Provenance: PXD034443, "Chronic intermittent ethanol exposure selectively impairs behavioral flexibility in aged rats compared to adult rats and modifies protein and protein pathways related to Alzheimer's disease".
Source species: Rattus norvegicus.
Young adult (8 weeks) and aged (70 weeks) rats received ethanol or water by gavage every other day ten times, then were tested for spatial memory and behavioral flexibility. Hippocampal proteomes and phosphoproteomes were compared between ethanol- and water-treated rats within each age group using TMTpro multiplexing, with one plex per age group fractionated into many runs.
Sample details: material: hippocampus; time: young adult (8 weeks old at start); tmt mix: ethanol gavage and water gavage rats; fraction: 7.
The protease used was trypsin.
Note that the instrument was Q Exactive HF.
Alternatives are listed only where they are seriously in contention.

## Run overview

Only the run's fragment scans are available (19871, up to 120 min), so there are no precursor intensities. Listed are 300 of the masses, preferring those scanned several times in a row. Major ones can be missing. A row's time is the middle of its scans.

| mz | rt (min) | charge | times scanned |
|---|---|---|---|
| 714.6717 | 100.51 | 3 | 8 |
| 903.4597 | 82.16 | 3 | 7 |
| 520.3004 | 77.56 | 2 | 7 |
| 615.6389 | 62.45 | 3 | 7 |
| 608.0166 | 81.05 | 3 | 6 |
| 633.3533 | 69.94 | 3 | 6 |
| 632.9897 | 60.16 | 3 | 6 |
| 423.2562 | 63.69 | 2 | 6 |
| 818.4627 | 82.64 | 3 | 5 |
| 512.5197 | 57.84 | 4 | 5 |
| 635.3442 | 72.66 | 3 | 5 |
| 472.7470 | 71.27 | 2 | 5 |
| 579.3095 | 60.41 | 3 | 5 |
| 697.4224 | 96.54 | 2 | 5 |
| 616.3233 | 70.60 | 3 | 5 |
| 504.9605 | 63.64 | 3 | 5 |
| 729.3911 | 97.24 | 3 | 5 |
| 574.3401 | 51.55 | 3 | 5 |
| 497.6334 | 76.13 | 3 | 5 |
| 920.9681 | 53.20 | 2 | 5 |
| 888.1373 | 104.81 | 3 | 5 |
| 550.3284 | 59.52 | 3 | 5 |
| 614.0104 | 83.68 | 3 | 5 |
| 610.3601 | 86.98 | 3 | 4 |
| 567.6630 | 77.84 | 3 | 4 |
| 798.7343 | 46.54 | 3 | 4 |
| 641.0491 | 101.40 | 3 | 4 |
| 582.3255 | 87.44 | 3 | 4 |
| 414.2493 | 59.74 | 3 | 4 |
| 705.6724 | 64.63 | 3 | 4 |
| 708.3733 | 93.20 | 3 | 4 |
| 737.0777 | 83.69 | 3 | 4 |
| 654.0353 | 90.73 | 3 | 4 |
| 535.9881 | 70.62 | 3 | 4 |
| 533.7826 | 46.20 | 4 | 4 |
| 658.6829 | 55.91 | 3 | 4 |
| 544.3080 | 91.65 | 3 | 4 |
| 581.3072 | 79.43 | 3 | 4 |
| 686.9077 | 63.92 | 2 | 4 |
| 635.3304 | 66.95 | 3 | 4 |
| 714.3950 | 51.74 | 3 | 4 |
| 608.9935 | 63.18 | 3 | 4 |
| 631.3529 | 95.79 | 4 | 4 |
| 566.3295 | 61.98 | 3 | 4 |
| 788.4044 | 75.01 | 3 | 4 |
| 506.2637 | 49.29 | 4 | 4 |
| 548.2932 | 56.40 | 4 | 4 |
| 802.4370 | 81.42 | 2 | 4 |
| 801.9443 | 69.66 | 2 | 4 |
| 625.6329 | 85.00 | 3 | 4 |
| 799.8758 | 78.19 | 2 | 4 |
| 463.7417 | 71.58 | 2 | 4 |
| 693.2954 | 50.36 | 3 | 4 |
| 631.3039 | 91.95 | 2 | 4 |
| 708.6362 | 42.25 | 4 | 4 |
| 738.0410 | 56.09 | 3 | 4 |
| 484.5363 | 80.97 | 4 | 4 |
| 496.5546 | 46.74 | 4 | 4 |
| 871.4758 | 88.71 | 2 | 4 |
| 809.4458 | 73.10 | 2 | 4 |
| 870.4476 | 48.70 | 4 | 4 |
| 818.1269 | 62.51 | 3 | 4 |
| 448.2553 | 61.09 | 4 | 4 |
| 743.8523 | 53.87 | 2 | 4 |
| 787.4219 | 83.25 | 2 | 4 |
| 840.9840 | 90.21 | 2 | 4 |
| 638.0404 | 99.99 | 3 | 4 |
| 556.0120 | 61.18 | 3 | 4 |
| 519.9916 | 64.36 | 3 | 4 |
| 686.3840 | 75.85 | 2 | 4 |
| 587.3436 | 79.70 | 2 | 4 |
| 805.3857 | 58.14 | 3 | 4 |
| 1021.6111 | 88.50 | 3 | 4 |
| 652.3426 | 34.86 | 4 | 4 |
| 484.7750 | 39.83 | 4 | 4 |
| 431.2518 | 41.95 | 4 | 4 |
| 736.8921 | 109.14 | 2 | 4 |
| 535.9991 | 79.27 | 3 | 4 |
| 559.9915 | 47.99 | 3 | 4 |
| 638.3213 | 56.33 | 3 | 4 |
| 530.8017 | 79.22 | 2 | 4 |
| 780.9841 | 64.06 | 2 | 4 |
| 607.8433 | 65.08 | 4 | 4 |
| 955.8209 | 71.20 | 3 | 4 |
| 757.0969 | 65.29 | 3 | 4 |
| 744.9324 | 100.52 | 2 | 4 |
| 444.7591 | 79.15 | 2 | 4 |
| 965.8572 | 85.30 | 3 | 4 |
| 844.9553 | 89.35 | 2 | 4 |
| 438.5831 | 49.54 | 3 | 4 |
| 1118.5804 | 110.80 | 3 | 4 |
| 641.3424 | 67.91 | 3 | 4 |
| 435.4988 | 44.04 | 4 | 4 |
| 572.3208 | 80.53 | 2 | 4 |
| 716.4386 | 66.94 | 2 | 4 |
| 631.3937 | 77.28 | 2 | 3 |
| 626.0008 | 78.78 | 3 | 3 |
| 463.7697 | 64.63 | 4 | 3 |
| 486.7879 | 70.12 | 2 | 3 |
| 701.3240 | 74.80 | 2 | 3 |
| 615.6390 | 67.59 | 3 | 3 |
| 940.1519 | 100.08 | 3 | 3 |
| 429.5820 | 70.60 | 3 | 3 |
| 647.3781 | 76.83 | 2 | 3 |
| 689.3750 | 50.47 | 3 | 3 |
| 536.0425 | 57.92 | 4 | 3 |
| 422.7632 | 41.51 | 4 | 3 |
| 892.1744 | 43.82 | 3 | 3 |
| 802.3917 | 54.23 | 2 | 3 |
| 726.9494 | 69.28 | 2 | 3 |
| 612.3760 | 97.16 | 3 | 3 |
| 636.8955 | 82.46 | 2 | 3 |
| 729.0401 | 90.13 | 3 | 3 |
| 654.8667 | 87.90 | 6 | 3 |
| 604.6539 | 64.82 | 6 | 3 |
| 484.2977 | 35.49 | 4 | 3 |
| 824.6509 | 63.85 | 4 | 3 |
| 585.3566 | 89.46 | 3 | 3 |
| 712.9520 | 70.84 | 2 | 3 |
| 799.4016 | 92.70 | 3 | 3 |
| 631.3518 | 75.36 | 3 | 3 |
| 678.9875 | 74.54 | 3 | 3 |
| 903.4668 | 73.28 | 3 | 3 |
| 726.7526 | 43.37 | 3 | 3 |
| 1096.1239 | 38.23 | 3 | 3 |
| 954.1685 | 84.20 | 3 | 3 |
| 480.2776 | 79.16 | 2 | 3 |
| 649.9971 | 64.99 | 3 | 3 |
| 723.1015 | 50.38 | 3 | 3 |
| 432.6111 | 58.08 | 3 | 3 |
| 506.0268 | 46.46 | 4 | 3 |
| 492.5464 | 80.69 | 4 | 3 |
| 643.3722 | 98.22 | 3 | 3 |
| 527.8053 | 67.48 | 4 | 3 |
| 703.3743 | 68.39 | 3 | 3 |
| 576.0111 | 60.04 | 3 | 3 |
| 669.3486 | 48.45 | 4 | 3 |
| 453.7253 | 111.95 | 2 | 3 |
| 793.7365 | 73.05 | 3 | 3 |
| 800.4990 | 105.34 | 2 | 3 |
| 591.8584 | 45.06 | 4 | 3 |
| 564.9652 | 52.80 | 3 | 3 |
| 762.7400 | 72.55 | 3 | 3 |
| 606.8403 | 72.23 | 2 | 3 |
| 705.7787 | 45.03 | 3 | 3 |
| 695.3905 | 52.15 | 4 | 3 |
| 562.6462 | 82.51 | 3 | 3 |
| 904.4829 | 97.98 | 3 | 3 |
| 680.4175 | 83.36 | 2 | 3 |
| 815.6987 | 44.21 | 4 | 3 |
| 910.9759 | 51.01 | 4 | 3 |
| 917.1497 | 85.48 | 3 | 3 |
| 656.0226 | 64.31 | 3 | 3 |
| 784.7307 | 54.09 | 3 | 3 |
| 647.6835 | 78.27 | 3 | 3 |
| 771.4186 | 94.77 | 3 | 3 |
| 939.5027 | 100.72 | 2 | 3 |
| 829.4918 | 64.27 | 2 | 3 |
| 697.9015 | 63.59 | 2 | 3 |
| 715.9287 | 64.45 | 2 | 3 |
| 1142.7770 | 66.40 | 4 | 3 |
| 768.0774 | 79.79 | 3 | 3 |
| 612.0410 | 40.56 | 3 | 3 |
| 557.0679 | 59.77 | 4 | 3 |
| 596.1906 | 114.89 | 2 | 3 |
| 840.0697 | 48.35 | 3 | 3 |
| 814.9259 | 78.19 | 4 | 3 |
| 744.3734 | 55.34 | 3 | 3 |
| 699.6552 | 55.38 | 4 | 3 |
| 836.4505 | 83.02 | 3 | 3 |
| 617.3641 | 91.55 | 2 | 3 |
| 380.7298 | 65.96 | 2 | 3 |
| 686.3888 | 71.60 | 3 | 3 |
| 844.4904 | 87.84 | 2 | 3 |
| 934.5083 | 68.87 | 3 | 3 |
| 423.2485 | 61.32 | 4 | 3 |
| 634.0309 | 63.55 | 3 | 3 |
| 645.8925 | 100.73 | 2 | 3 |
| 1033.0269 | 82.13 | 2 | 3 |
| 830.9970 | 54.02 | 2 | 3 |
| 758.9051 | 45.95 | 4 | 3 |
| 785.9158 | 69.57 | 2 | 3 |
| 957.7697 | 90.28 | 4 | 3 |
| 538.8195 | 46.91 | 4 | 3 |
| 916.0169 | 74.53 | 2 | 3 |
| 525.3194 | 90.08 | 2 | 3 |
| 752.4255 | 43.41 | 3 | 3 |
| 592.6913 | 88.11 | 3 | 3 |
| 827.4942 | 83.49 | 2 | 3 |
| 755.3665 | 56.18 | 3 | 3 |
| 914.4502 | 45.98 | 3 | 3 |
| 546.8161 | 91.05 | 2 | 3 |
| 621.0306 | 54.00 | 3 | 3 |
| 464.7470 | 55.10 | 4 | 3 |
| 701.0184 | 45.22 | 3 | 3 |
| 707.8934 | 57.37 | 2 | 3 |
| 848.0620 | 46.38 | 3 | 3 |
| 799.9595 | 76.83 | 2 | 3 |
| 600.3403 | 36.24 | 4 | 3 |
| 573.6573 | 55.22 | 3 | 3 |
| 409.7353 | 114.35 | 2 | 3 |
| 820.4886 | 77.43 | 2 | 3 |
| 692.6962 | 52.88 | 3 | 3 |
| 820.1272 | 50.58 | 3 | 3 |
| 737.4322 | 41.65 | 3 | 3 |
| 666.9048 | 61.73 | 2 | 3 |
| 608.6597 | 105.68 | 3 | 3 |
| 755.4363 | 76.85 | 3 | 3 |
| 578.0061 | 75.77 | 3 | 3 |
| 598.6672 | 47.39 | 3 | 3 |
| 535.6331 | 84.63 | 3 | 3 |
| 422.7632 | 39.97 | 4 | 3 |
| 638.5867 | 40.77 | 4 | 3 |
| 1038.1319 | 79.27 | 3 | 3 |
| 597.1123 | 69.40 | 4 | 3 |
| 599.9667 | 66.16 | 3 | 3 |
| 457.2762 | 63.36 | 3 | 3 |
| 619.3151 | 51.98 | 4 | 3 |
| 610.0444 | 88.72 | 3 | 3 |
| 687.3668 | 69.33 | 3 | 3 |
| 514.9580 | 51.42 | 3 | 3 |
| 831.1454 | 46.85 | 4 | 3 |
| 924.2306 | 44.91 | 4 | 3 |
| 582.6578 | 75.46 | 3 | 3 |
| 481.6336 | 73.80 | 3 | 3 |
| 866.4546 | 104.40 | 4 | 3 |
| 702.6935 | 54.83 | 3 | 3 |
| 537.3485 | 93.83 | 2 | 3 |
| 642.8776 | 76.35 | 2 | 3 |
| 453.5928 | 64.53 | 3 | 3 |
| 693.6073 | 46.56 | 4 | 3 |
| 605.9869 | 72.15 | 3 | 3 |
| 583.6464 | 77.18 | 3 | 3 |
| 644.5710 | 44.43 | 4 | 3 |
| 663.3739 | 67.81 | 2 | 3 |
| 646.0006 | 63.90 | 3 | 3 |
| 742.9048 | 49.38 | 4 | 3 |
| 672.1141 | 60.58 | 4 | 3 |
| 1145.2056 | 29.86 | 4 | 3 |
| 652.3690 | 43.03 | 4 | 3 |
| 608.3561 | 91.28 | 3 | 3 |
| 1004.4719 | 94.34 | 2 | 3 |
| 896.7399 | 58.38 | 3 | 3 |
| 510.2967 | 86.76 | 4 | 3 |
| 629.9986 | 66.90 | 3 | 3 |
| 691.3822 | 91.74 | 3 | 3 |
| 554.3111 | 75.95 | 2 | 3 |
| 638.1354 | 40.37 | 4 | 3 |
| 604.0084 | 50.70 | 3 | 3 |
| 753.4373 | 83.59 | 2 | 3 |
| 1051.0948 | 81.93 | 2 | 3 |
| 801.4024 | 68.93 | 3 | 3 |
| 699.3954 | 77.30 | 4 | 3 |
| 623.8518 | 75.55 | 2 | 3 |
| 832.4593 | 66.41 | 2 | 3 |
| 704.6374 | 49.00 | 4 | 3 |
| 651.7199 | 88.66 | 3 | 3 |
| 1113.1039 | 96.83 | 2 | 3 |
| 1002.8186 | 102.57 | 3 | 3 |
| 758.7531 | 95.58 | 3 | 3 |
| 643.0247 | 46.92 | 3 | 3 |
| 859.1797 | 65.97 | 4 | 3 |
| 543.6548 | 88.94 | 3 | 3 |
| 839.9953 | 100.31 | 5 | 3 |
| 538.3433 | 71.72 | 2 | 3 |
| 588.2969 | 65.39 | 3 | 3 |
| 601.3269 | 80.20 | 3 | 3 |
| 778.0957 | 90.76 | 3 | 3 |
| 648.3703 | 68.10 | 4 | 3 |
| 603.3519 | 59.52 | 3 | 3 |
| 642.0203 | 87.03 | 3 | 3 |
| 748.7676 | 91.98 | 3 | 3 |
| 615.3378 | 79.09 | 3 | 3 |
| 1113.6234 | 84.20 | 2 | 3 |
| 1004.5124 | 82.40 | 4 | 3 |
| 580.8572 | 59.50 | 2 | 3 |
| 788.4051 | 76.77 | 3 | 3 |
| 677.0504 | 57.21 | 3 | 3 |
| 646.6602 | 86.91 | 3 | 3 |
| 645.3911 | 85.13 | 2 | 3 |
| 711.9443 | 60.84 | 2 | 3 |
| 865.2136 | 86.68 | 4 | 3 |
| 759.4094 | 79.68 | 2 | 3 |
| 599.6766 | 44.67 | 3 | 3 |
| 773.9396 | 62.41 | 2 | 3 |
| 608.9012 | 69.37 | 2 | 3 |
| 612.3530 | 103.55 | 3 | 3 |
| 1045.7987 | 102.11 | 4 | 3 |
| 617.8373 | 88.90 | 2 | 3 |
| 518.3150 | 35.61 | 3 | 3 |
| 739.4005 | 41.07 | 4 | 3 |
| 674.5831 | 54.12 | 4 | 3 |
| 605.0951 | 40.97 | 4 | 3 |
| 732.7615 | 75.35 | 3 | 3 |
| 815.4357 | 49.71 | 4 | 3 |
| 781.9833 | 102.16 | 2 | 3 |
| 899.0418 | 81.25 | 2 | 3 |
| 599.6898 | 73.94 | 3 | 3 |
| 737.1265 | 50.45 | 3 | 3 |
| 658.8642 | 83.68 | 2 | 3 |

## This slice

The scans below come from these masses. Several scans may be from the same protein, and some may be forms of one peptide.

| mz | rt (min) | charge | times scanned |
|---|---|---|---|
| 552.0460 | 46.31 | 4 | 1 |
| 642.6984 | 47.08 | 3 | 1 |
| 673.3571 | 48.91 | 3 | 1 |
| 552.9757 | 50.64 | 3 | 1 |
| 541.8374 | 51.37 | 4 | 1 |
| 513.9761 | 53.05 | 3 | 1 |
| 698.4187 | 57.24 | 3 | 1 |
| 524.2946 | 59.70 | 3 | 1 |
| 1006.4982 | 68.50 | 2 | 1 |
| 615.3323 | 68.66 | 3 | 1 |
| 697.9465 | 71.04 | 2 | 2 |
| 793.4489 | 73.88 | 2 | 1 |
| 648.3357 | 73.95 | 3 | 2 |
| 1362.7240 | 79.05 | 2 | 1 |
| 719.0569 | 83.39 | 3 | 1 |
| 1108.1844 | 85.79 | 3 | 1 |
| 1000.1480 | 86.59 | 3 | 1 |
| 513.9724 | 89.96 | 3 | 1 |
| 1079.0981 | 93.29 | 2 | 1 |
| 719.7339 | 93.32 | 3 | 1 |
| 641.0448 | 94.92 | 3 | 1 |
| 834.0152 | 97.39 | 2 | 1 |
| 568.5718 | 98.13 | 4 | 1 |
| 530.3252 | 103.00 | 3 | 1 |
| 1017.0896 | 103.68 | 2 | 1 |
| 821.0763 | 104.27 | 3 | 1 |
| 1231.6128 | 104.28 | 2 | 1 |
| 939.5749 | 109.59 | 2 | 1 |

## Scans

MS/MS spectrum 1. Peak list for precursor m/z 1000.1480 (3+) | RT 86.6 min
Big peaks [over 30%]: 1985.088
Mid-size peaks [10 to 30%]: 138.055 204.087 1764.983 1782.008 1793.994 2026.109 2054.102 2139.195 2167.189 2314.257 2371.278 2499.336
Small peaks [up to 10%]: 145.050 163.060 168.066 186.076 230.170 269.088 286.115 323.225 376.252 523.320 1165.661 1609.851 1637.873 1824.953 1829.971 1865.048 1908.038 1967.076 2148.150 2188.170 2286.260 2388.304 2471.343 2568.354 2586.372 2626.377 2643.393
Peaks accounted for: none made
Rank 1: no reliable match

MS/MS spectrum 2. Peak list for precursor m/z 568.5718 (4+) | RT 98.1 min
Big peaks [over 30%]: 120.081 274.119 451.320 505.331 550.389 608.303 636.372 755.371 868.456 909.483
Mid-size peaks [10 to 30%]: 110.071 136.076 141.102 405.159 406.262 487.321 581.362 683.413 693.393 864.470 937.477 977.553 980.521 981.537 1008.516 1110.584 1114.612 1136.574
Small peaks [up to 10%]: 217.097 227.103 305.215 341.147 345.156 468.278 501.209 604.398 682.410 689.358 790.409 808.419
Peaks accounted for:
- 451.320: y1
- 550.389: y2
- 608.303: b3
- 755.371: b4
- 868.456: b5
- 981.537: b6
- 1110.584: b7
- 120.081: Imm-F
- 305.215: cleaved tag
Rank 1: [+304.2071]-MGDFLIEVNGQNVVK[+304.2071]
Posterior probability: 99%
Alternative assignments: none
From: SH3 and multiple ankyrin repeat domains protein 1 (Shank1, Q9WV48)

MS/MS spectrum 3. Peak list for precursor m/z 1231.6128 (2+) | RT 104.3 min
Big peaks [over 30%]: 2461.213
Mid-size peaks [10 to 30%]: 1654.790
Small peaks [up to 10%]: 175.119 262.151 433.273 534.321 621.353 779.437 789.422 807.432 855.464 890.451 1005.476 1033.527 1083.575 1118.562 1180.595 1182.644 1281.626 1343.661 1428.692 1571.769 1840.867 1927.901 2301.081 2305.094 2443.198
Peaks accounted for:
- 175.119: y1
- 890.451: y8
- 1005.476: y9
- 1118.562: y10
- 1281.626: y11
- 1428.692: y12
- 1654.790: y14
- 1840.867: y15
- 1927.901: y16
- 433.273: b2
- 534.321: b3
- 621.353: b4
- 807.432: b5
- 1033.527: b7
- 1180.595: b8
- 1343.661: b9
- 1571.769: b11
- 789.422: b5-H2O
- 779.437: a5
- 2461.213: parent
Rank 1: [+304.2071]-GATSWPEFYIDQLNSMAAR picked at isotope +1
Posterior probability: 99%
Alternative assignments: none
From: Disheveled-associated activator of morphogenesis 1 (Daam1, A0A8I6GM04)

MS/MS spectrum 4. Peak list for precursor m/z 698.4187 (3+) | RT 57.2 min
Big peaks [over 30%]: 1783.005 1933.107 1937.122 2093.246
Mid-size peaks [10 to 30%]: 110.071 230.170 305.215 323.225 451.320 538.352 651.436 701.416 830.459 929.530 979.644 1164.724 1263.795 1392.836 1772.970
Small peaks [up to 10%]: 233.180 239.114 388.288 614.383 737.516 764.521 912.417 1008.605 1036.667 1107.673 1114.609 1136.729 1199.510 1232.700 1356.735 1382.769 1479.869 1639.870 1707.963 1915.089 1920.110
Peaks accounted for:
- 451.320: y1
- 614.383: y2
- 701.416: y3
- 830.459: y4
- 929.530: y5
- 1114.609: y7
- 1356.735: y9
- 737.516: b1
- 979.644: b3
- 1036.667: b4
- 1164.724: b5
- 1263.795: b6
- 1392.836: b7
- 1479.869: b8
- 1136.729: a5
- 2093.246: parent
- 305.215: cleaved tag
Rank 1: [+304.2071]-K[+304.2071]LEGQVESYK[+304.2071]
Posterior probability: 99%
Alternative assignments: none
From: Hook microtubule-tethering protein 3 (Hook3, A0A8I6AQA0)

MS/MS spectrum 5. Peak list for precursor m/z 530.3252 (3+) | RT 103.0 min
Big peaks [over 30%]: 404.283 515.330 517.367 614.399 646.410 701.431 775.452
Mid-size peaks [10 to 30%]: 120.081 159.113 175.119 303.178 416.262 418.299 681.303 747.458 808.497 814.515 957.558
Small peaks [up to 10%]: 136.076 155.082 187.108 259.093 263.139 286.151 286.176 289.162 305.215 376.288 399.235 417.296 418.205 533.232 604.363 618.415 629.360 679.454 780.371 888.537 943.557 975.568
Peaks accounted for:
- 175.119: y1
- 303.178: y2
- 416.262: y3
- 515.330: y4
- 614.399: y5
- 701.431: y6
- 814.515: y7
- 943.557: y8
- 404.283: b1
- 517.367: b2
- 646.410: b3
- 775.452: b4
- 888.537: b5
- 975.568: b6
- 286.151: y2-NH3
- 399.235: y3-NH3
- 957.558: b6-H2O
- 376.288: a1
- 618.415: a3
- 747.458: a4
- 159.113: int SV-CO
- 187.108: int SV
- 259.093: int EE
- 286.176: int SVV
- 305.215: cleaved tag
Rank 1: [+304.2071]-VIEELSVVLQR
Posterior probability: 99%
Alternative assignments: none
From: ArfGAP with RhoGAP domain, ankyrin repeat and PH domain 2 (Arap2, A0ABK0LIB6)

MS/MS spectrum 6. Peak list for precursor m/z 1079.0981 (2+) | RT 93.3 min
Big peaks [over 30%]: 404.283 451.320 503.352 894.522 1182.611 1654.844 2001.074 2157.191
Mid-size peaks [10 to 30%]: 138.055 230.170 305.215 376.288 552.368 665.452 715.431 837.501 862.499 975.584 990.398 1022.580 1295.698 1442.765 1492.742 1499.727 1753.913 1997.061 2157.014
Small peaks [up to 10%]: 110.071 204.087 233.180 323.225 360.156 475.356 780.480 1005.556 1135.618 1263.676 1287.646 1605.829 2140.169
Peaks accounted for:
- 451.320: y1
- 552.368: y2
- 665.452: y3
- 780.480: y4
- 837.501: y5
- 894.522: y6
- 1022.580: y7
- 1182.611: y8
- 1295.698: y9
- 1442.765: y10
- 1654.844: y12
- 1753.913: y13
- 404.283: b1
- 503.352: b2
- 715.431: b4
- 862.499: b5
- 975.584: b6
- 1135.618: b7
- 1263.676: b8
- 1492.742: b11
- 1605.829: b12
- 1005.556: y7-NH3
- 376.288: a1
- 475.356: a2
- 2157.191: parent
- 360.156: int PDF
- 305.215: cleaved tag
Rank 1: [+304.2071]-VVPDFIC[+57.0215]QGGDITK[+304.2071]
Posterior probability: 99%
Alternative assignments: none
From: E3 SUMO-protein ligase RanBP2 (Ranbp2, A0A8I5YC36)

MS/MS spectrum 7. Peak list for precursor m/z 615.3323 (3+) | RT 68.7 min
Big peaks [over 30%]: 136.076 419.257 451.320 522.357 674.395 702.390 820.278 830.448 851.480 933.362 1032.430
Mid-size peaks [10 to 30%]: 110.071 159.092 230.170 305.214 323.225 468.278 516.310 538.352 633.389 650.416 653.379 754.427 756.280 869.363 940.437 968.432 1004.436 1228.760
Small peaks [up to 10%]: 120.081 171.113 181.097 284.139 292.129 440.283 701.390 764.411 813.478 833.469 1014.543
Peaks accounted for:
- 451.320: y1
- 538.352: y2
- 653.379: y3
- 754.427: y4
- 851.480: y5
- 1014.543: y6
- 419.257: b1
- 516.310: b2
- 702.390: b3
- 830.448: b4
- 833.469: y5-H2O
- 674.395: a3
- 284.139: int PW
- 292.129: int QY
- 136.076: Imm-Y
- 159.092: Imm-W
- 305.214: cleaved tag
Rank 1: [+304.2071]-NPWQYPTDSK[+304.2071]
Posterior probability: 99%
Alternative assignments: none
From: 2-hydroxyacyl-CoA lyase 1 (Hacl1, Q8CHM7)

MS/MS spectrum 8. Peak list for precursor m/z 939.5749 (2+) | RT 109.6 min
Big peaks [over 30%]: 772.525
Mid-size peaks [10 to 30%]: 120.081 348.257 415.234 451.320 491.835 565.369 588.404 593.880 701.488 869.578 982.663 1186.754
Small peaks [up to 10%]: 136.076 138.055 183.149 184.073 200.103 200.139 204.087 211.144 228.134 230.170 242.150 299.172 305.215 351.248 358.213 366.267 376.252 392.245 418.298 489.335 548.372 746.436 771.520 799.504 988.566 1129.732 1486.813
Peaks accounted for:
- 376.252: b1
- 489.335: b2
- 588.404: b3
- 701.488: b4
- 772.525: b5
- 869.578: b6
- 982.663: b7
- 1129.732: b8
- 1186.754: b9
- 348.257: a1
- 183.149: int PL-CO
- 200.103: int AQ
- 200.139: int QV-CO
- 211.144: int PL
- 228.134: int QV
- 242.150: int GIA
- 299.172: int AQV
- 358.213: int PLF
- 415.234: int PLFG
- 120.081: Imm-F
- 136.076: Imm-Y
- 305.215: cleaved tag
Rank 1: [+304.2071]-ALVIAPLFGIAQVVY
Posterior probability: 99%
Alternative assignments: none
From: Mitochondrial glutamate carrier 1 (Slc25a22, A0A0G2K5L2)

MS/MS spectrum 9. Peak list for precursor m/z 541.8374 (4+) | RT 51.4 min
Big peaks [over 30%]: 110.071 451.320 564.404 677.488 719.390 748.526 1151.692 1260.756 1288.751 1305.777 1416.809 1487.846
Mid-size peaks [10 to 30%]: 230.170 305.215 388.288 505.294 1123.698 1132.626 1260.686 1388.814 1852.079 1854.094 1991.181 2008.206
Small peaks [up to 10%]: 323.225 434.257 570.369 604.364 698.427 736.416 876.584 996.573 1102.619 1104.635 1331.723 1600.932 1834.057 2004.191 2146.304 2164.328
Peaks accounted for:
- 451.320: y1
- 564.404: y2
- 677.488: y3
- 748.526: y4
- 876.584: y5
- 434.257: b1
- 505.294: b2
- 604.364: b3
- 719.390: b4
- 1151.692: b5
- 1288.751: b6
- 1416.809: b7
- 1487.846: b8
- 1600.932: b9
- 1123.698: a5
- 1260.756: a6
- 1388.814: a7
- 2164.328: parent
- 570.369: int K[+304.2071]H
- 698.427: int K[+304.2071]HQ
- 110.071: Imm-H
- 305.215: cleaved tag
Rank 1: [+304.2071]-EAVDK[+304.2071]HQALLK[+304.2071]
Posterior probability: 99%
Alternative assignments: none
From: Palmitoyl thioesterase CPT1C (Cpt1c, F1LN46)

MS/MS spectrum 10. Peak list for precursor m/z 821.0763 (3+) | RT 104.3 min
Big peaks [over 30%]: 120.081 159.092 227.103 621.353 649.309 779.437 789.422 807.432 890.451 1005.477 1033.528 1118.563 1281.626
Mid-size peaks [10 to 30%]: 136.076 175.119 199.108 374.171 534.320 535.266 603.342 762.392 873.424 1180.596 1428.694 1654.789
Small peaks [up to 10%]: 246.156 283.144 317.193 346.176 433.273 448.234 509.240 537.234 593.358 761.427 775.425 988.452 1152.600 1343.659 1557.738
Peaks accounted for:
- 175.119: y1
- 246.156: y2
- 317.193: y3
- 448.234: y4
- 535.266: y5
- 649.309: y6
- 762.392: y7
- 890.451: y8
- 1005.477: y9
- 1118.563: y10
- 1281.626: y11
- 1428.694: y12
- 1557.738: y13
- 1654.789: y14
- 433.273: b2
- 534.320: b3
- 621.353: b4
- 807.432: b5
- 1033.528: b7
- 1180.596: b8
- 1343.659: b9
- 873.424: y8-NH3
- 988.452: y9-NH3
- 603.342: b4-H2O
- 789.422: b5-H2O
- 593.358: a4
- 779.437: a5
- 1152.600: a8
- 199.108: int PE-CO
- 227.103: int PE
- 374.171: int PEF
- 537.234: int PEFY
- 120.081: Imm-F
- 136.076: Imm-Y
- 159.092: Imm-W
Rank 1: [+304.2071]-GATSWPEFYIDQLNSMAAR
Posterior probability: 99%
Alternative assignments: none
From: Disheveled-associated activator of morphogenesis 1 (Daam1, A0A8I6GM04)

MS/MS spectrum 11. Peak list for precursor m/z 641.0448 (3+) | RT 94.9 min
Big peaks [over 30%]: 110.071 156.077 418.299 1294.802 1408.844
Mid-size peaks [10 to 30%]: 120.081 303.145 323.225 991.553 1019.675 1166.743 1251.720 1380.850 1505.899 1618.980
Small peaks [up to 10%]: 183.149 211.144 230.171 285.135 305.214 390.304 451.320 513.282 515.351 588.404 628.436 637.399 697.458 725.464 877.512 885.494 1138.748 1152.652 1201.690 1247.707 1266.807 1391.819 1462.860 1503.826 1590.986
Peaks accounted for:
- 451.320: y1
- 637.399: y2
- 588.404: b3
- 725.464: b4
- 885.494: b5
- 1152.652: b8-H2O
- 110.071: Imm-H
- 305.214: cleaved tag
Rank 1: [+304.2071]-GILHC[+57.0215]LATIWK[+304.2071] picked at isotope +1
Posterior probability: 45%
Alternative assignments: none
From: Solute carrier family 25 member 32 (Slc25a32, A0A8I5Y115), if the peptide is right

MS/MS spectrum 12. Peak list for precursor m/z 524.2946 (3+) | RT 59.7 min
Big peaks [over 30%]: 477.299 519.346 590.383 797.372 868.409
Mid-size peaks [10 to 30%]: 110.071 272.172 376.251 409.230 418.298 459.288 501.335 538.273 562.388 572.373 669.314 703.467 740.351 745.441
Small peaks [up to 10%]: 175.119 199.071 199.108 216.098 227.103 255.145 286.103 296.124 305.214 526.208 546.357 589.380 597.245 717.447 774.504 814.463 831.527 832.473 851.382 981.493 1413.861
Peaks accounted for:
- 175.119: y1
- 272.172: y2
- 409.230: y3
- 538.273: y4
- 669.314: y5
- 740.351: y6
- 797.372: y7
- 868.409: y8
- 981.493: y9
- 376.251: b1
- 477.299: b2
- 590.383: b3
- 703.467: b4
- 774.504: b5
- 831.527: b6
- 255.145: y2-NH3
- 851.382: y8-NH3
- 459.288: b2-H2O
- 572.373: b3-H2O
- 562.388: a3
- 110.071: Imm-H
- 305.214: cleaved tag
Rank 1: [+304.2071]-ATLIAGAMEHPR
Posterior probability: 99%
Alternative assignments: none
From: LDL receptor related protein 1B (Lrp1b, F1M443)

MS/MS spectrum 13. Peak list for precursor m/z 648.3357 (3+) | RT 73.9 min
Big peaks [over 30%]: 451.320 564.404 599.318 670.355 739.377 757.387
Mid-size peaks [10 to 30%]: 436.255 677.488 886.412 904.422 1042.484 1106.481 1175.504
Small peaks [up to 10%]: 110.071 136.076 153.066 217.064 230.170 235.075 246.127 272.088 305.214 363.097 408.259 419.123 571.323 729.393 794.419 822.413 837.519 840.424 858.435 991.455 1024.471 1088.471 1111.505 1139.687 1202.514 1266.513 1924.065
Peaks accounted for:
- 451.320: y1
- 564.404: y2
- 677.488: y3
- 837.519: y4
- 436.255: b1
- 599.318: b2
- 670.355: b3
- 757.387: b4
- 904.422: b5
- 991.455: b6
- 1106.481: b7
- 1266.513: b8
- 739.377: b4-H2O
- 840.424: b5-CH4SO
- 886.412: b5-H2O
- 1042.484: b7-CH4SO
- 1088.471: b7-H2O
- 1202.514: b8-CH4SO
- 408.259: a1
- 571.323: a2
- 729.393: a4
- 217.064: int SM[+15.9949]-H2O
- 235.075: int SM[+15.9949]
- 363.097: int SDC[+57.0215]
- 136.076: Imm-Y
- 305.214: cleaved tag
Rank 1: [+304.2071]-MYASM[+15.9949]SDC[+57.0215]LIK[+304.2071]
Posterior probability: 99%
Alternative assignments: none
From: Mitochondrial glutamate carrier 1 (Slc25a22, A0A0G2K5L2)

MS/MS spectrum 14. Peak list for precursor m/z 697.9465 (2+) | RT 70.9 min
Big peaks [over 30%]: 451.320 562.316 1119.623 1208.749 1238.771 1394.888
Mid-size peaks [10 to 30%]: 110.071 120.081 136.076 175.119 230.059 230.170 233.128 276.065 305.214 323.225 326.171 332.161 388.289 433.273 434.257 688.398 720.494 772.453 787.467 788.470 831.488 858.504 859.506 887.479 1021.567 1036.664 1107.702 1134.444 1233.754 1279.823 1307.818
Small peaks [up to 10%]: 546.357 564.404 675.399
Peaks accounted for:
- 451.320: y1
- 564.404: y2
- 720.494: y4
- 433.273: b1
- 546.357: b2
- 675.399: b3
- 831.488: b5
- 1394.888: parent
- 305.214: cleaved tag
Rank 1: [+304.2071]-QLEGVLK[+304.2071]
Posterior probability: 90%
Alternative assignments: none
From: Dystonin (Dst, A0A8I5ZQD4)

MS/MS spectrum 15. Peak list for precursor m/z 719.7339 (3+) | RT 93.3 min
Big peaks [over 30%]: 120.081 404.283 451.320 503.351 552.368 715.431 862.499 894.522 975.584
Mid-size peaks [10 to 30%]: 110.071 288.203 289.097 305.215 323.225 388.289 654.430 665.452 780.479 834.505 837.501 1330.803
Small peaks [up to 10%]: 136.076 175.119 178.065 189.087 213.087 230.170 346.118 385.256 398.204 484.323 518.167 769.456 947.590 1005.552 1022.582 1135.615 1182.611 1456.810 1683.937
The same neutral mass as scan 6, at another charge and at about the same time. Recurring here: scan 6's y1, y2, y3, y4, y5, y6, y7 and y8.
Peaks accounted for:
- 451.320: y1
- 552.368: y2
- 665.452: y3
- 780.479: y4
- 837.501: y5
- 894.522: y6
- 1022.582: y7
- 1182.611: y8
- 404.283: b1
- 503.351: b2
- 715.431: b4
- 862.499: b5
- 975.584: b6
- 1135.615: b7
- 1005.552: y7-NH3
- 834.505: a5
- 947.590: a6
- 213.087: int PD
- 289.097: int C[+57.0215]Q
- 346.118: int C[+57.0215]QG
- 120.081: Imm-F
- 305.215: cleaved tag
Rank 1: [+304.2071]-VVPDFIC[+57.0215]QGGDITK[+304.2071]
Posterior probability: 99%
Alternative assignments: none
From: E3 SUMO-protein ligase RanBP2 (Ranbp2, A0A8I5YC36)

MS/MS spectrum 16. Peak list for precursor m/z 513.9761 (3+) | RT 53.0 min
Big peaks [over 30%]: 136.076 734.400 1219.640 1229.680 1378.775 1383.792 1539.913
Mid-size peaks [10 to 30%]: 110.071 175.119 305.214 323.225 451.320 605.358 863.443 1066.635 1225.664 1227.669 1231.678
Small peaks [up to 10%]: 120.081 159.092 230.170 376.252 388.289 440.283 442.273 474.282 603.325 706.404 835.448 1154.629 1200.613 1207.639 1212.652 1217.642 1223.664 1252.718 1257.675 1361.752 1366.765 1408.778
Peaks accounted for:
- 175.119: y1
- 474.282: y3
- 603.325: y4
- 376.252: b1
- 1066.635: b4
- 1252.718: b5
- 1539.913: parent
- 159.092: Imm-W
- 305.214: cleaved tag
Rank 1: [+304.2071]-AK[+304.2071]EEWLR
Posterior probability: 90%
Alternative assignments: none
From: Utrophin (Utrn, G3V7L1)

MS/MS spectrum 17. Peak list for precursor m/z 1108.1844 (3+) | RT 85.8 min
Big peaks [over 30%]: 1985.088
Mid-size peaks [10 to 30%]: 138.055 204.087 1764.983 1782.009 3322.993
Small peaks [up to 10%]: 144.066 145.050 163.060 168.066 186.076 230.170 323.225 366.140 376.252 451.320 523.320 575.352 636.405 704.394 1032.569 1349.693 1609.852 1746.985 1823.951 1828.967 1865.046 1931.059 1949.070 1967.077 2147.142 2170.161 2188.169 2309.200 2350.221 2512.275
Peaks accounted for:
- 575.352: y5
- 704.394: y6
- 1032.569: y10
- 376.252: b1
- 523.320: b2
- 636.405: b3
- 138.055: HexNAc fragment
- 144.066: HexNAc fragment
- 168.066: HexNAc-2H2O
- 186.076: HexNAc-H2O
- 204.087: HexNAc
- 366.140: HexHexNAc
- 1782.009: Y0
- 1985.088: Y1
- 2188.169: Y2
- 2350.221: Y3
- 2512.275: Y4
Rank 1: [+304.2071]-AFIN[+1540.5285]GTGLETVISR
Posterior probability: 90%
Alternative assignments: none
From: LDL receptor related protein 1B (Lrp1b, F1M443)

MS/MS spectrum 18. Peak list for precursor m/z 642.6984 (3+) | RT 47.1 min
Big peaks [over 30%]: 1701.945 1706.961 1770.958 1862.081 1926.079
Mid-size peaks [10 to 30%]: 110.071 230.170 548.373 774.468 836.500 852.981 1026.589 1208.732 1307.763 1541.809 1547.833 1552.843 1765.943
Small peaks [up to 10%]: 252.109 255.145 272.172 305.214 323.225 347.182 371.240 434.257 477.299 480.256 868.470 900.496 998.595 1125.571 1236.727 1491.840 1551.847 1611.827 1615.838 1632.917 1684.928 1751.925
Peaks accounted for:
- 272.172: y2
- 371.240: y3
- 900.496: y8
- 1026.589: b3
- 1236.727: b5
- 1307.763: b6
- 255.145: y2-NH3
- 836.500: y8-CH4SO
- 1125.571: y10-CH4SO
- 1491.840: b8-CH4SO
- 998.595: a3
- 1208.732: a5
- 1926.079: parent
- 305.214: cleaved tag
Rank 1: [+304.2071]-K[+304.2071]C[+57.0215]EPIAM[+15.9949]TVPR
Posterior probability: 90%
Alternative assignments: none
From: Coronin-1A (Coro1a, Q91ZN1)

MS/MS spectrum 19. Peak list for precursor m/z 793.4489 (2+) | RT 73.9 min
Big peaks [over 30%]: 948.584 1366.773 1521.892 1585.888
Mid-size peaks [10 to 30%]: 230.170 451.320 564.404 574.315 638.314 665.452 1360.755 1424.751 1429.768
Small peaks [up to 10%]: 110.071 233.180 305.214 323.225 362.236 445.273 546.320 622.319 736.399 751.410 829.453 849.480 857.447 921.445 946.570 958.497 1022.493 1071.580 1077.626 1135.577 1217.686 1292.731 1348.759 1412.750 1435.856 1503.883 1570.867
Peaks accounted for:
- 451.320: y1
- 564.404: y2
- 665.452: y3
- 948.584: y5
- 1077.626: y6
- 362.236: b1
- 638.314: b3
- 921.445: b5
- 1022.493: b6
- 1135.577: b7
- 445.273: b2-CH4SO
- 574.315: b3-CH4SO
- 857.447: b5-CH4SO
- 958.497: b6-CH4SO
- 1071.580: b7-CH4SO
- 1585.888: parent
- 305.214: cleaved tag
Rank 1: [+304.2071]-GM[+15.9949]EPWTLK[+304.2071]
Posterior probability: 99%
Alternative assignments: none
From: Electron transfer flavoprotein-ubiquinone oxidoreductase, mitochondrial (Etfdh, Q6UPE1)

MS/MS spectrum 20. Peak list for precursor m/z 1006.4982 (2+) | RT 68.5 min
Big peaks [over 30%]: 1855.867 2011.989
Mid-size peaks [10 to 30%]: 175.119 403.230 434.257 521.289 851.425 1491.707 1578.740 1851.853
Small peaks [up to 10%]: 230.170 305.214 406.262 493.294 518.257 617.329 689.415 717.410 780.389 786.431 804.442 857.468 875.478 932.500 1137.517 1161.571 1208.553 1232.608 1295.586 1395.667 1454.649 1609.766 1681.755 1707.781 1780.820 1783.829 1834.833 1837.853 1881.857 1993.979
Peaks accounted for:
- 175.119: y1
- 403.230: y3
- 518.257: y4
- 617.329: y5
- 780.389: y6
- 851.425: y7
- 1137.517: y10
- 1208.553: y11
- 1295.586: y12
- 1491.707: y14
- 1578.740: y15
- 434.257: b1
- 521.289: b2
- 717.410: b4
- 804.442: b5
- 875.478: b6
- 932.500: b7
- 1161.571: b9
- 1232.608: b10
- 1395.667: b11
- 1609.766: b13
- 786.431: b5-H2O
- 857.468: b6-H2O
- 406.262: a1
- 493.294: a2
- 689.415: a4
- 2011.989: parent
- 305.214: cleaved tag
Rank 1: [+304.2071]-ESPVSAGNDAYVDLDR
Posterior probability: 99%
Alternative assignments: none
From: Hook microtubule-tethering protein 3 (Hook3, A0A8I6AQA0)

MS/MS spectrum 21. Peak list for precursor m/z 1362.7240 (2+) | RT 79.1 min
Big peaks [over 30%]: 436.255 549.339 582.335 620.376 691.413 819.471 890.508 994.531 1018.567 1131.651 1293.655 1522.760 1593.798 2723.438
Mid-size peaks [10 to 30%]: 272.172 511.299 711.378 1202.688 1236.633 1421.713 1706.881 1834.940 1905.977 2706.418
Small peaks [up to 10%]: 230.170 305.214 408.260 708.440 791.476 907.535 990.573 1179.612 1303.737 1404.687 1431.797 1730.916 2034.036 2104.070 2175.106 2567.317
Peaks accounted for:
- 272.172: y2
- 511.299: y5
- 582.335: y6
- 711.378: y7
- 994.531: y10
- 1179.612: y12
- 1236.633: y13
- 1293.655: y14
- 1421.713: y15
- 1522.760: y16
- 1593.798: y17
- 1706.881: y18
- 1834.940: y19
- 1905.977: y20
- 2034.036: y21
- 436.255: b1
- 549.339: b2
- 620.376: b3
- 691.413: b4
- 819.471: b5
- 890.508: b6
- 1018.567: b7
- 1131.651: b8
- 1202.688: b9
- 1303.737: b10
- 1431.797: b11
- 1730.916: b15
- 1404.687: y15-NH3
- 408.260: a1
- 791.476: a5
- 990.573: a7
- 305.214: cleaved tag
Rank 1: [+304.2071]-MLAAQAQLATQGGGQPSVEAPAAPR
Posterior probability: 99%
Alternative assignments: none
From: Mitochondrial glutamate carrier 1 (Slc25a22, A0A0G2K5L2)

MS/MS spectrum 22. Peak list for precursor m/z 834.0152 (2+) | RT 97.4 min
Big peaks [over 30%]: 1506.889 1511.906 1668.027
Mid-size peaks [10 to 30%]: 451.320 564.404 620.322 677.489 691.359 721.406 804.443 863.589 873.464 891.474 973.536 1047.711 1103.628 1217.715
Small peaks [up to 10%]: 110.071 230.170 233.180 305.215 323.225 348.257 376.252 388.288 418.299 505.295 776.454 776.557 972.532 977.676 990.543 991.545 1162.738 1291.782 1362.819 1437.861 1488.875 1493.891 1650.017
Peaks accounted for:
- 451.320: y1
- 564.404: y2
- 677.489: y3
- 776.557: y4
- 863.589: y5
- 1047.711: y7
- 1162.738: y8
- 1291.782: y9
- 376.252: b1
- 505.295: b2
- 620.322: b3
- 691.359: b4
- 804.443: b5
- 891.474: b6
- 990.543: b7
- 1103.628: b8
- 873.464: b6-H2O
- 972.532: b7-H2O
- 348.257: a1
- 305.215: cleaved tag
- 991.545: b7 isotope
Rank 1: [+304.2071]-AEDAISVLLK[+304.2071]
Posterior probability: 99%
Alternative assignments: none
From: Hook microtubule-tethering protein 3 (Hook3, A0A8I6AQA0)

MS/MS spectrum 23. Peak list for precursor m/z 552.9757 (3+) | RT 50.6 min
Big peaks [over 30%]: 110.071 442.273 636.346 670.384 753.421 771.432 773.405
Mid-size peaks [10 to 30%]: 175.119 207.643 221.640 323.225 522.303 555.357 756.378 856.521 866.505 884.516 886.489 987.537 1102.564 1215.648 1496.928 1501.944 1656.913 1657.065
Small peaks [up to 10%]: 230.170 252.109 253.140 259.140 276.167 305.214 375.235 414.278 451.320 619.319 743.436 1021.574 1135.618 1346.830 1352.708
Peaks accounted for:
- 175.119: y1
- 276.167: y2
- 375.235: y3
- 522.303: y4
- 636.346: y5
- 773.405: y6
- 886.489: y7
- 987.537: y8
- 1102.564: y9
- 1215.648: y10
- 442.273: b1
- 221.640: b1^2
- 555.357: b2
- 670.384: b3
- 771.432: b4
- 884.516: b5
- 1021.574: b6
- 1135.618: b7
- 259.140: y2-NH3
- 253.140: y4-NH3^2
- 619.319: y5-NH3
- 756.378: y6-NH3
- 753.421: b4-H2O
- 866.505: b5-H2O
- 414.278: a1
- 743.436: a4
- 856.521: a5
- 1656.913: parent
- 252.109: int HN
- 110.071: Imm-H
- 305.214: cleaved tag
Rank 1: [+304.2071]-HLDTLHNFVTR
Posterior probability: 99%
Alternative assignments: none
From: Dystonin (Dst, A0A8I5ZQD4)

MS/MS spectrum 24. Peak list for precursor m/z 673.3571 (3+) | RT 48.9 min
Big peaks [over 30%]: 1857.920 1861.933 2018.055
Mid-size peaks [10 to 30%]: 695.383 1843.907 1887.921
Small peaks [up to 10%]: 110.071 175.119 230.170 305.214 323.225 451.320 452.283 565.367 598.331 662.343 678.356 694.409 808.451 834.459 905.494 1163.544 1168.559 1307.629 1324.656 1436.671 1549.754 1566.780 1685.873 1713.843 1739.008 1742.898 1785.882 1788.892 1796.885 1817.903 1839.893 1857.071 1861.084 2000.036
Peaks accounted for:
- 175.119: y1
- 598.331: y6
- 695.383: y7
- 1324.656: y12
- 1566.780: y14
- 452.283: b1
- 565.367: b2
- 694.409: b3
- 808.451: b4
- 662.343: b8^2
- 1685.873: b12
- 1742.898: b13
- 678.356: y7-NH3
- 834.459: y8-NH3
- 905.494: y9-NH3
- 1307.629: y12-NH3
- 1436.671: y13-NH3
- 1549.754: y14-NH3
- 2018.055: parent
- 305.214: cleaved tag
Rank 1: [+304.2071]-FLENC[+57.0215]QARPPPAGTR
Posterior probability: 99%
Alternative assignments: none
From: SH3 and multiple ankyrin repeat domains protein 1 (Shank1, Q9WV48)

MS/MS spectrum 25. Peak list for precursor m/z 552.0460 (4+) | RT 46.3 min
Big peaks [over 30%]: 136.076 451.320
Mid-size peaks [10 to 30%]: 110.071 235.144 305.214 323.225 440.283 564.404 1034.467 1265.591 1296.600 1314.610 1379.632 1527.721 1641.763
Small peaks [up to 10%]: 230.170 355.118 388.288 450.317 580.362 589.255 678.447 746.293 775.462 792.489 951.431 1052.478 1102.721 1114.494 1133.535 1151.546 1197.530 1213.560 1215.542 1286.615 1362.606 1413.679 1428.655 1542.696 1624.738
Peaks accounted for:
- 451.320: y1
- 564.404: y2
- 678.447: y3
- 792.489: y4
- 1213.560: b7
- 1314.610: b8
- 1413.679: b9
- 1527.721: b10
- 1641.763: b11
- 775.462: y4-NH3
- 1296.600: b8-H2O
- 1624.738: b11-NH3
- 1286.615: a8
- 355.118: int C[+57.0215]GH
- 110.071: Imm-H
- 136.076: Imm-Y
- 305.214: cleaved tag
Rank 1: [+304.2071]-VYC[+57.0215]GHEYTVNNLK[+304.2071]
Posterior probability: 99%
Alternative assignments: none
From: Hydroxyacylglutathione hydrolase, mitochondrial (Hagh, A6HCX7)

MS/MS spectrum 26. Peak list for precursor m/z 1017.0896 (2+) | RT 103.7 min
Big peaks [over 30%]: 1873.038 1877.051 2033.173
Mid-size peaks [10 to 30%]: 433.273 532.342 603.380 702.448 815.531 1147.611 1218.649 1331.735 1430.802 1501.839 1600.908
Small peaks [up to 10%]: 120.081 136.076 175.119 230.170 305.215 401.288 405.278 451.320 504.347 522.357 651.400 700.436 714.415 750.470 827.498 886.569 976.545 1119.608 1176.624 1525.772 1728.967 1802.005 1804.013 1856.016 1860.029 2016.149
Peaks accounted for:
- 175.119: y1
- 401.288: y3
- 700.436: y6
- 976.545: y8
- 1147.611: y10
- 1218.649: y11
- 1331.735: y12
- 1430.802: y13
- 1501.839: y14
- 1600.908: y15
- 433.273: b1
- 532.342: b2
- 603.380: b3
- 702.448: b4
- 815.531: b5
- 886.569: b6
- 405.278: a1
- 504.347: a2
- 2033.173: parent
- 120.081: Imm-F
- 305.215: cleaved tag
Rank 1: [+304.2071]-QVAVIAGNFELGELIR
Posterior probability: 99%
Alternative assignments: none
From: SH3 and multiple ankyrin repeat domains protein 1 (Shank1, Q9WV48)

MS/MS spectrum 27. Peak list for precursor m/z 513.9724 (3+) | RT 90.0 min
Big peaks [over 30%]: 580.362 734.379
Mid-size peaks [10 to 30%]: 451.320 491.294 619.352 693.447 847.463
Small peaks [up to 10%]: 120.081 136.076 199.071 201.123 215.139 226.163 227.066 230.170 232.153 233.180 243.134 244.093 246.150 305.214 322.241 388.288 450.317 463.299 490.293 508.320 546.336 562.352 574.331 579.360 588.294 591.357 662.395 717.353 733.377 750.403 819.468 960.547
Peaks accounted for:
- 451.320: y1
- 226.163: y1^2
- 580.362: y2
- 693.447: y3
- 491.294: b1
- 619.352: b2
- 734.379: b3
- 847.463: b4
- 960.547: b5
- 562.352: y2-H2O
- 717.353: b3-NH3
- 463.299: a1
- 591.357: a2
- 819.468: a4
- 215.139: int LE-CO
- 243.134: int LE
- 244.093: int QD
- 305.214: cleaved tag
Rank 1: [+304.2071]-WQDILEK[+304.2071]
Posterior probability: 70%
Alternative assignments: [+304.2071]-WQDIIEK[+304.2071] - 30%
I/L variants: identical fragment masses.
From: Dystonin (Dst, A0A8I5ZQD4)

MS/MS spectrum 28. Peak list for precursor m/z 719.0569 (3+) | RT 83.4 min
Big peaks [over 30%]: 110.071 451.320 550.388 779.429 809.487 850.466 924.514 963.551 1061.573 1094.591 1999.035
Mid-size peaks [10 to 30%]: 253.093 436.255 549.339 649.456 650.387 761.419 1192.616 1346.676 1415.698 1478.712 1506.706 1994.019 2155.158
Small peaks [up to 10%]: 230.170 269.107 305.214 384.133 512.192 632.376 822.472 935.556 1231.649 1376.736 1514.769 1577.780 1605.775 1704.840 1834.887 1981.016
Peaks accounted for:
- 451.320: y1
- 550.388: y2
- 649.456: y3
- 809.487: y4
- 924.514: y5
- 1061.573: y6
- 1192.616: y7
- 1376.736: y9
- 436.255: b1
- 549.339: b2
- 650.387: b3
- 779.429: b4
- 850.466: b5
- 963.551: b6
- 1094.591: b7
- 1231.649: b8
- 1346.676: b9
- 1506.706: b10
- 1605.775: b11
- 1704.840: b12
- 632.376: b3-H2O
- 761.419: b4-H2O
- 822.472: a5
- 935.556: a6
- 1478.712: a10
- 1577.780: a11
- 2155.158: parent
- 253.093: int HD
- 269.107: int MH
- 384.133: int MHD
- 512.192: int HDC[+57.0215]V
- 110.071: Imm-H
- 305.214: cleaved tag
Rank 1: [+304.2071]-MLTEAIMHDC[+57.0215]VVK[+304.2071]
Posterior probability: 99%
Alternative assignments: none
From: Eukaryotic translation initiation factor 4 gamma 1 (Eif4g1, D3ZU13)

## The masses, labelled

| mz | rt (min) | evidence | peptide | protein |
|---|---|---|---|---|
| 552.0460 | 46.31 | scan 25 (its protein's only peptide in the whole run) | [+304.2071]-VYC[+57.0215]GHEYTVNNLK[+304.2071] | Hagh (rests on one peptide) |
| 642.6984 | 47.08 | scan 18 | [+304.2071]-K[+304.2071]C[+57.0215]EPIAM[+15.9949]TVPR | Coro1a |
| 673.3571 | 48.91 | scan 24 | [+304.2071]-FLENC[+57.0215]QARPPPAGTR | Shank1 |
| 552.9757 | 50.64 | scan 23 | [+304.2071]-HLDTLHNFVTR | Dst |
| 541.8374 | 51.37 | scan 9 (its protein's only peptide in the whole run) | [+304.2071]-EAVDK[+304.2071]HQALLK[+304.2071] | Cpt1c (rests on one peptide) |
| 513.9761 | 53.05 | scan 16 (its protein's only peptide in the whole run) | [+304.2071]-AK[+304.2071]EEWLR | Utrn (rests on one peptide) |
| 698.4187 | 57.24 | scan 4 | [+304.2071]-K[+304.2071]LEGQVESYK[+304.2071] | Hook3 |
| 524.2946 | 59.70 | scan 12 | [+304.2071]-ATLIAGAMEHPR | Lrp1b |
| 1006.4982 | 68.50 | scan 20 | [+304.2071]-ESPVSAGNDAYVDLDR | Hook3 |
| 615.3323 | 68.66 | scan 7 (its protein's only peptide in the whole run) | [+304.2071]-NPWQYPTDSK[+304.2071] | Hacl1 (rests on one peptide) |
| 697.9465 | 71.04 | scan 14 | [+304.2071]-QLEGVLK[+304.2071] | Dst |
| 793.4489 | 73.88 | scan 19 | [+304.2071]-GM[+15.9949]EPWTLK[+304.2071] | Etfdh |
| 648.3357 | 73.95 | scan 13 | [+304.2071]-MYASM[+15.9949]SDC[+57.0215]LIK[+304.2071] | Slc25a22 |
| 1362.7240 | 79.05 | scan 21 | [+304.2071]-MLAAQAQLATQGGGQPSVEAPAAPR | Slc25a22 |
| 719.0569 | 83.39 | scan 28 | [+304.2071]-MLTEAIMHDC[+57.0215]VVK[+304.2071] | Eif4g1 |
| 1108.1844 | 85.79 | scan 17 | [+304.2071]-AFIN[+1540.5285]GTGLETVISR | Lrp1b |
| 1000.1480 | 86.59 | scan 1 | unknown | - |
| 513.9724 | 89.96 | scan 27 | [+304.2071]-WQDILEK[+304.2071] (I or L uncertain) | Dst |
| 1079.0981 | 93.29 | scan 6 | [+304.2071]-VVPDFIC[+57.0215]QGGDITK[+304.2071] | Ranbp2 |
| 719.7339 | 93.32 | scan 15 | [+304.2071]-VVPDFIC[+57.0215]QGGDITK[+304.2071] | Ranbp2 |
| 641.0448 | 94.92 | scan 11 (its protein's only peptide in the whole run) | [+304.2071]-GILHC[+57.0215]LATIWK[+304.2071] picked at isotope +1 (only a guess) | Slc25a32, if the peptide is right (rests on one peptide) |
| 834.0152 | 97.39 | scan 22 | [+304.2071]-AEDAISVLLK[+304.2071] | Hook3 |
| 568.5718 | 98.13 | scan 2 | [+304.2071]-MGDFLIEVNGQNVVK[+304.2071] | Shank1 |
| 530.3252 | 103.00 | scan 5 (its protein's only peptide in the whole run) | [+304.2071]-VIEELSVVLQR | Arap2 (rests on one peptide) |
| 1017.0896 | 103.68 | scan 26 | [+304.2071]-QVAVIAGNFELGELIR | Shank1 |
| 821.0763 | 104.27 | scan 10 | [+304.2071]-GATSWPEFYIDQLNSMAAR | Daam1 |
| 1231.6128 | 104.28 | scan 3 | [+304.2071]-GATSWPEFYIDQLNSMAAR picked at isotope +1 | Daam1 |
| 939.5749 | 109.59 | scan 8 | [+304.2071]-ALVIAPLFGIAQVVY | Slc25a22 |

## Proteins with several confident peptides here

- Scans 2, 24 and 26: 3 peptides of SH3 and multiple ankyrin repeat domains protein 1 (Shank1, Q9WV48). These scans cover residues 385-400, 718-732 and 1500-1514 of its 2167 residues.
- Scans 4, 20 and 22: 3 peptides of Hook microtubule-tethering protein 3 (Hook3, A0A8I6AQA0). These scans cover residues 161-176, 315-324 and 538-547 of its 720 residues.
- Scans 8, 13 and 21: 3 peptides of Mitochondrial glutamate carrier 1 (Slc25a22, A0A0G2K5L2). These scans cover residues 45-55, 143-167 and 292-306 of its 323 residues.
- Scans 12 and 17: 2 peptides of LDL receptor related protein 1B (Lrp1b, F1M443). These scans cover residues 1047-1058 and 1310-1323 of its 4243 residues.
- Scans 14, 23 and 27: 3 peptides of Dystonin (Dst, A0A8I5ZQD4). These scans cover residues 875-885, 4912-4918 and 6560-6566 of its 7701 residues.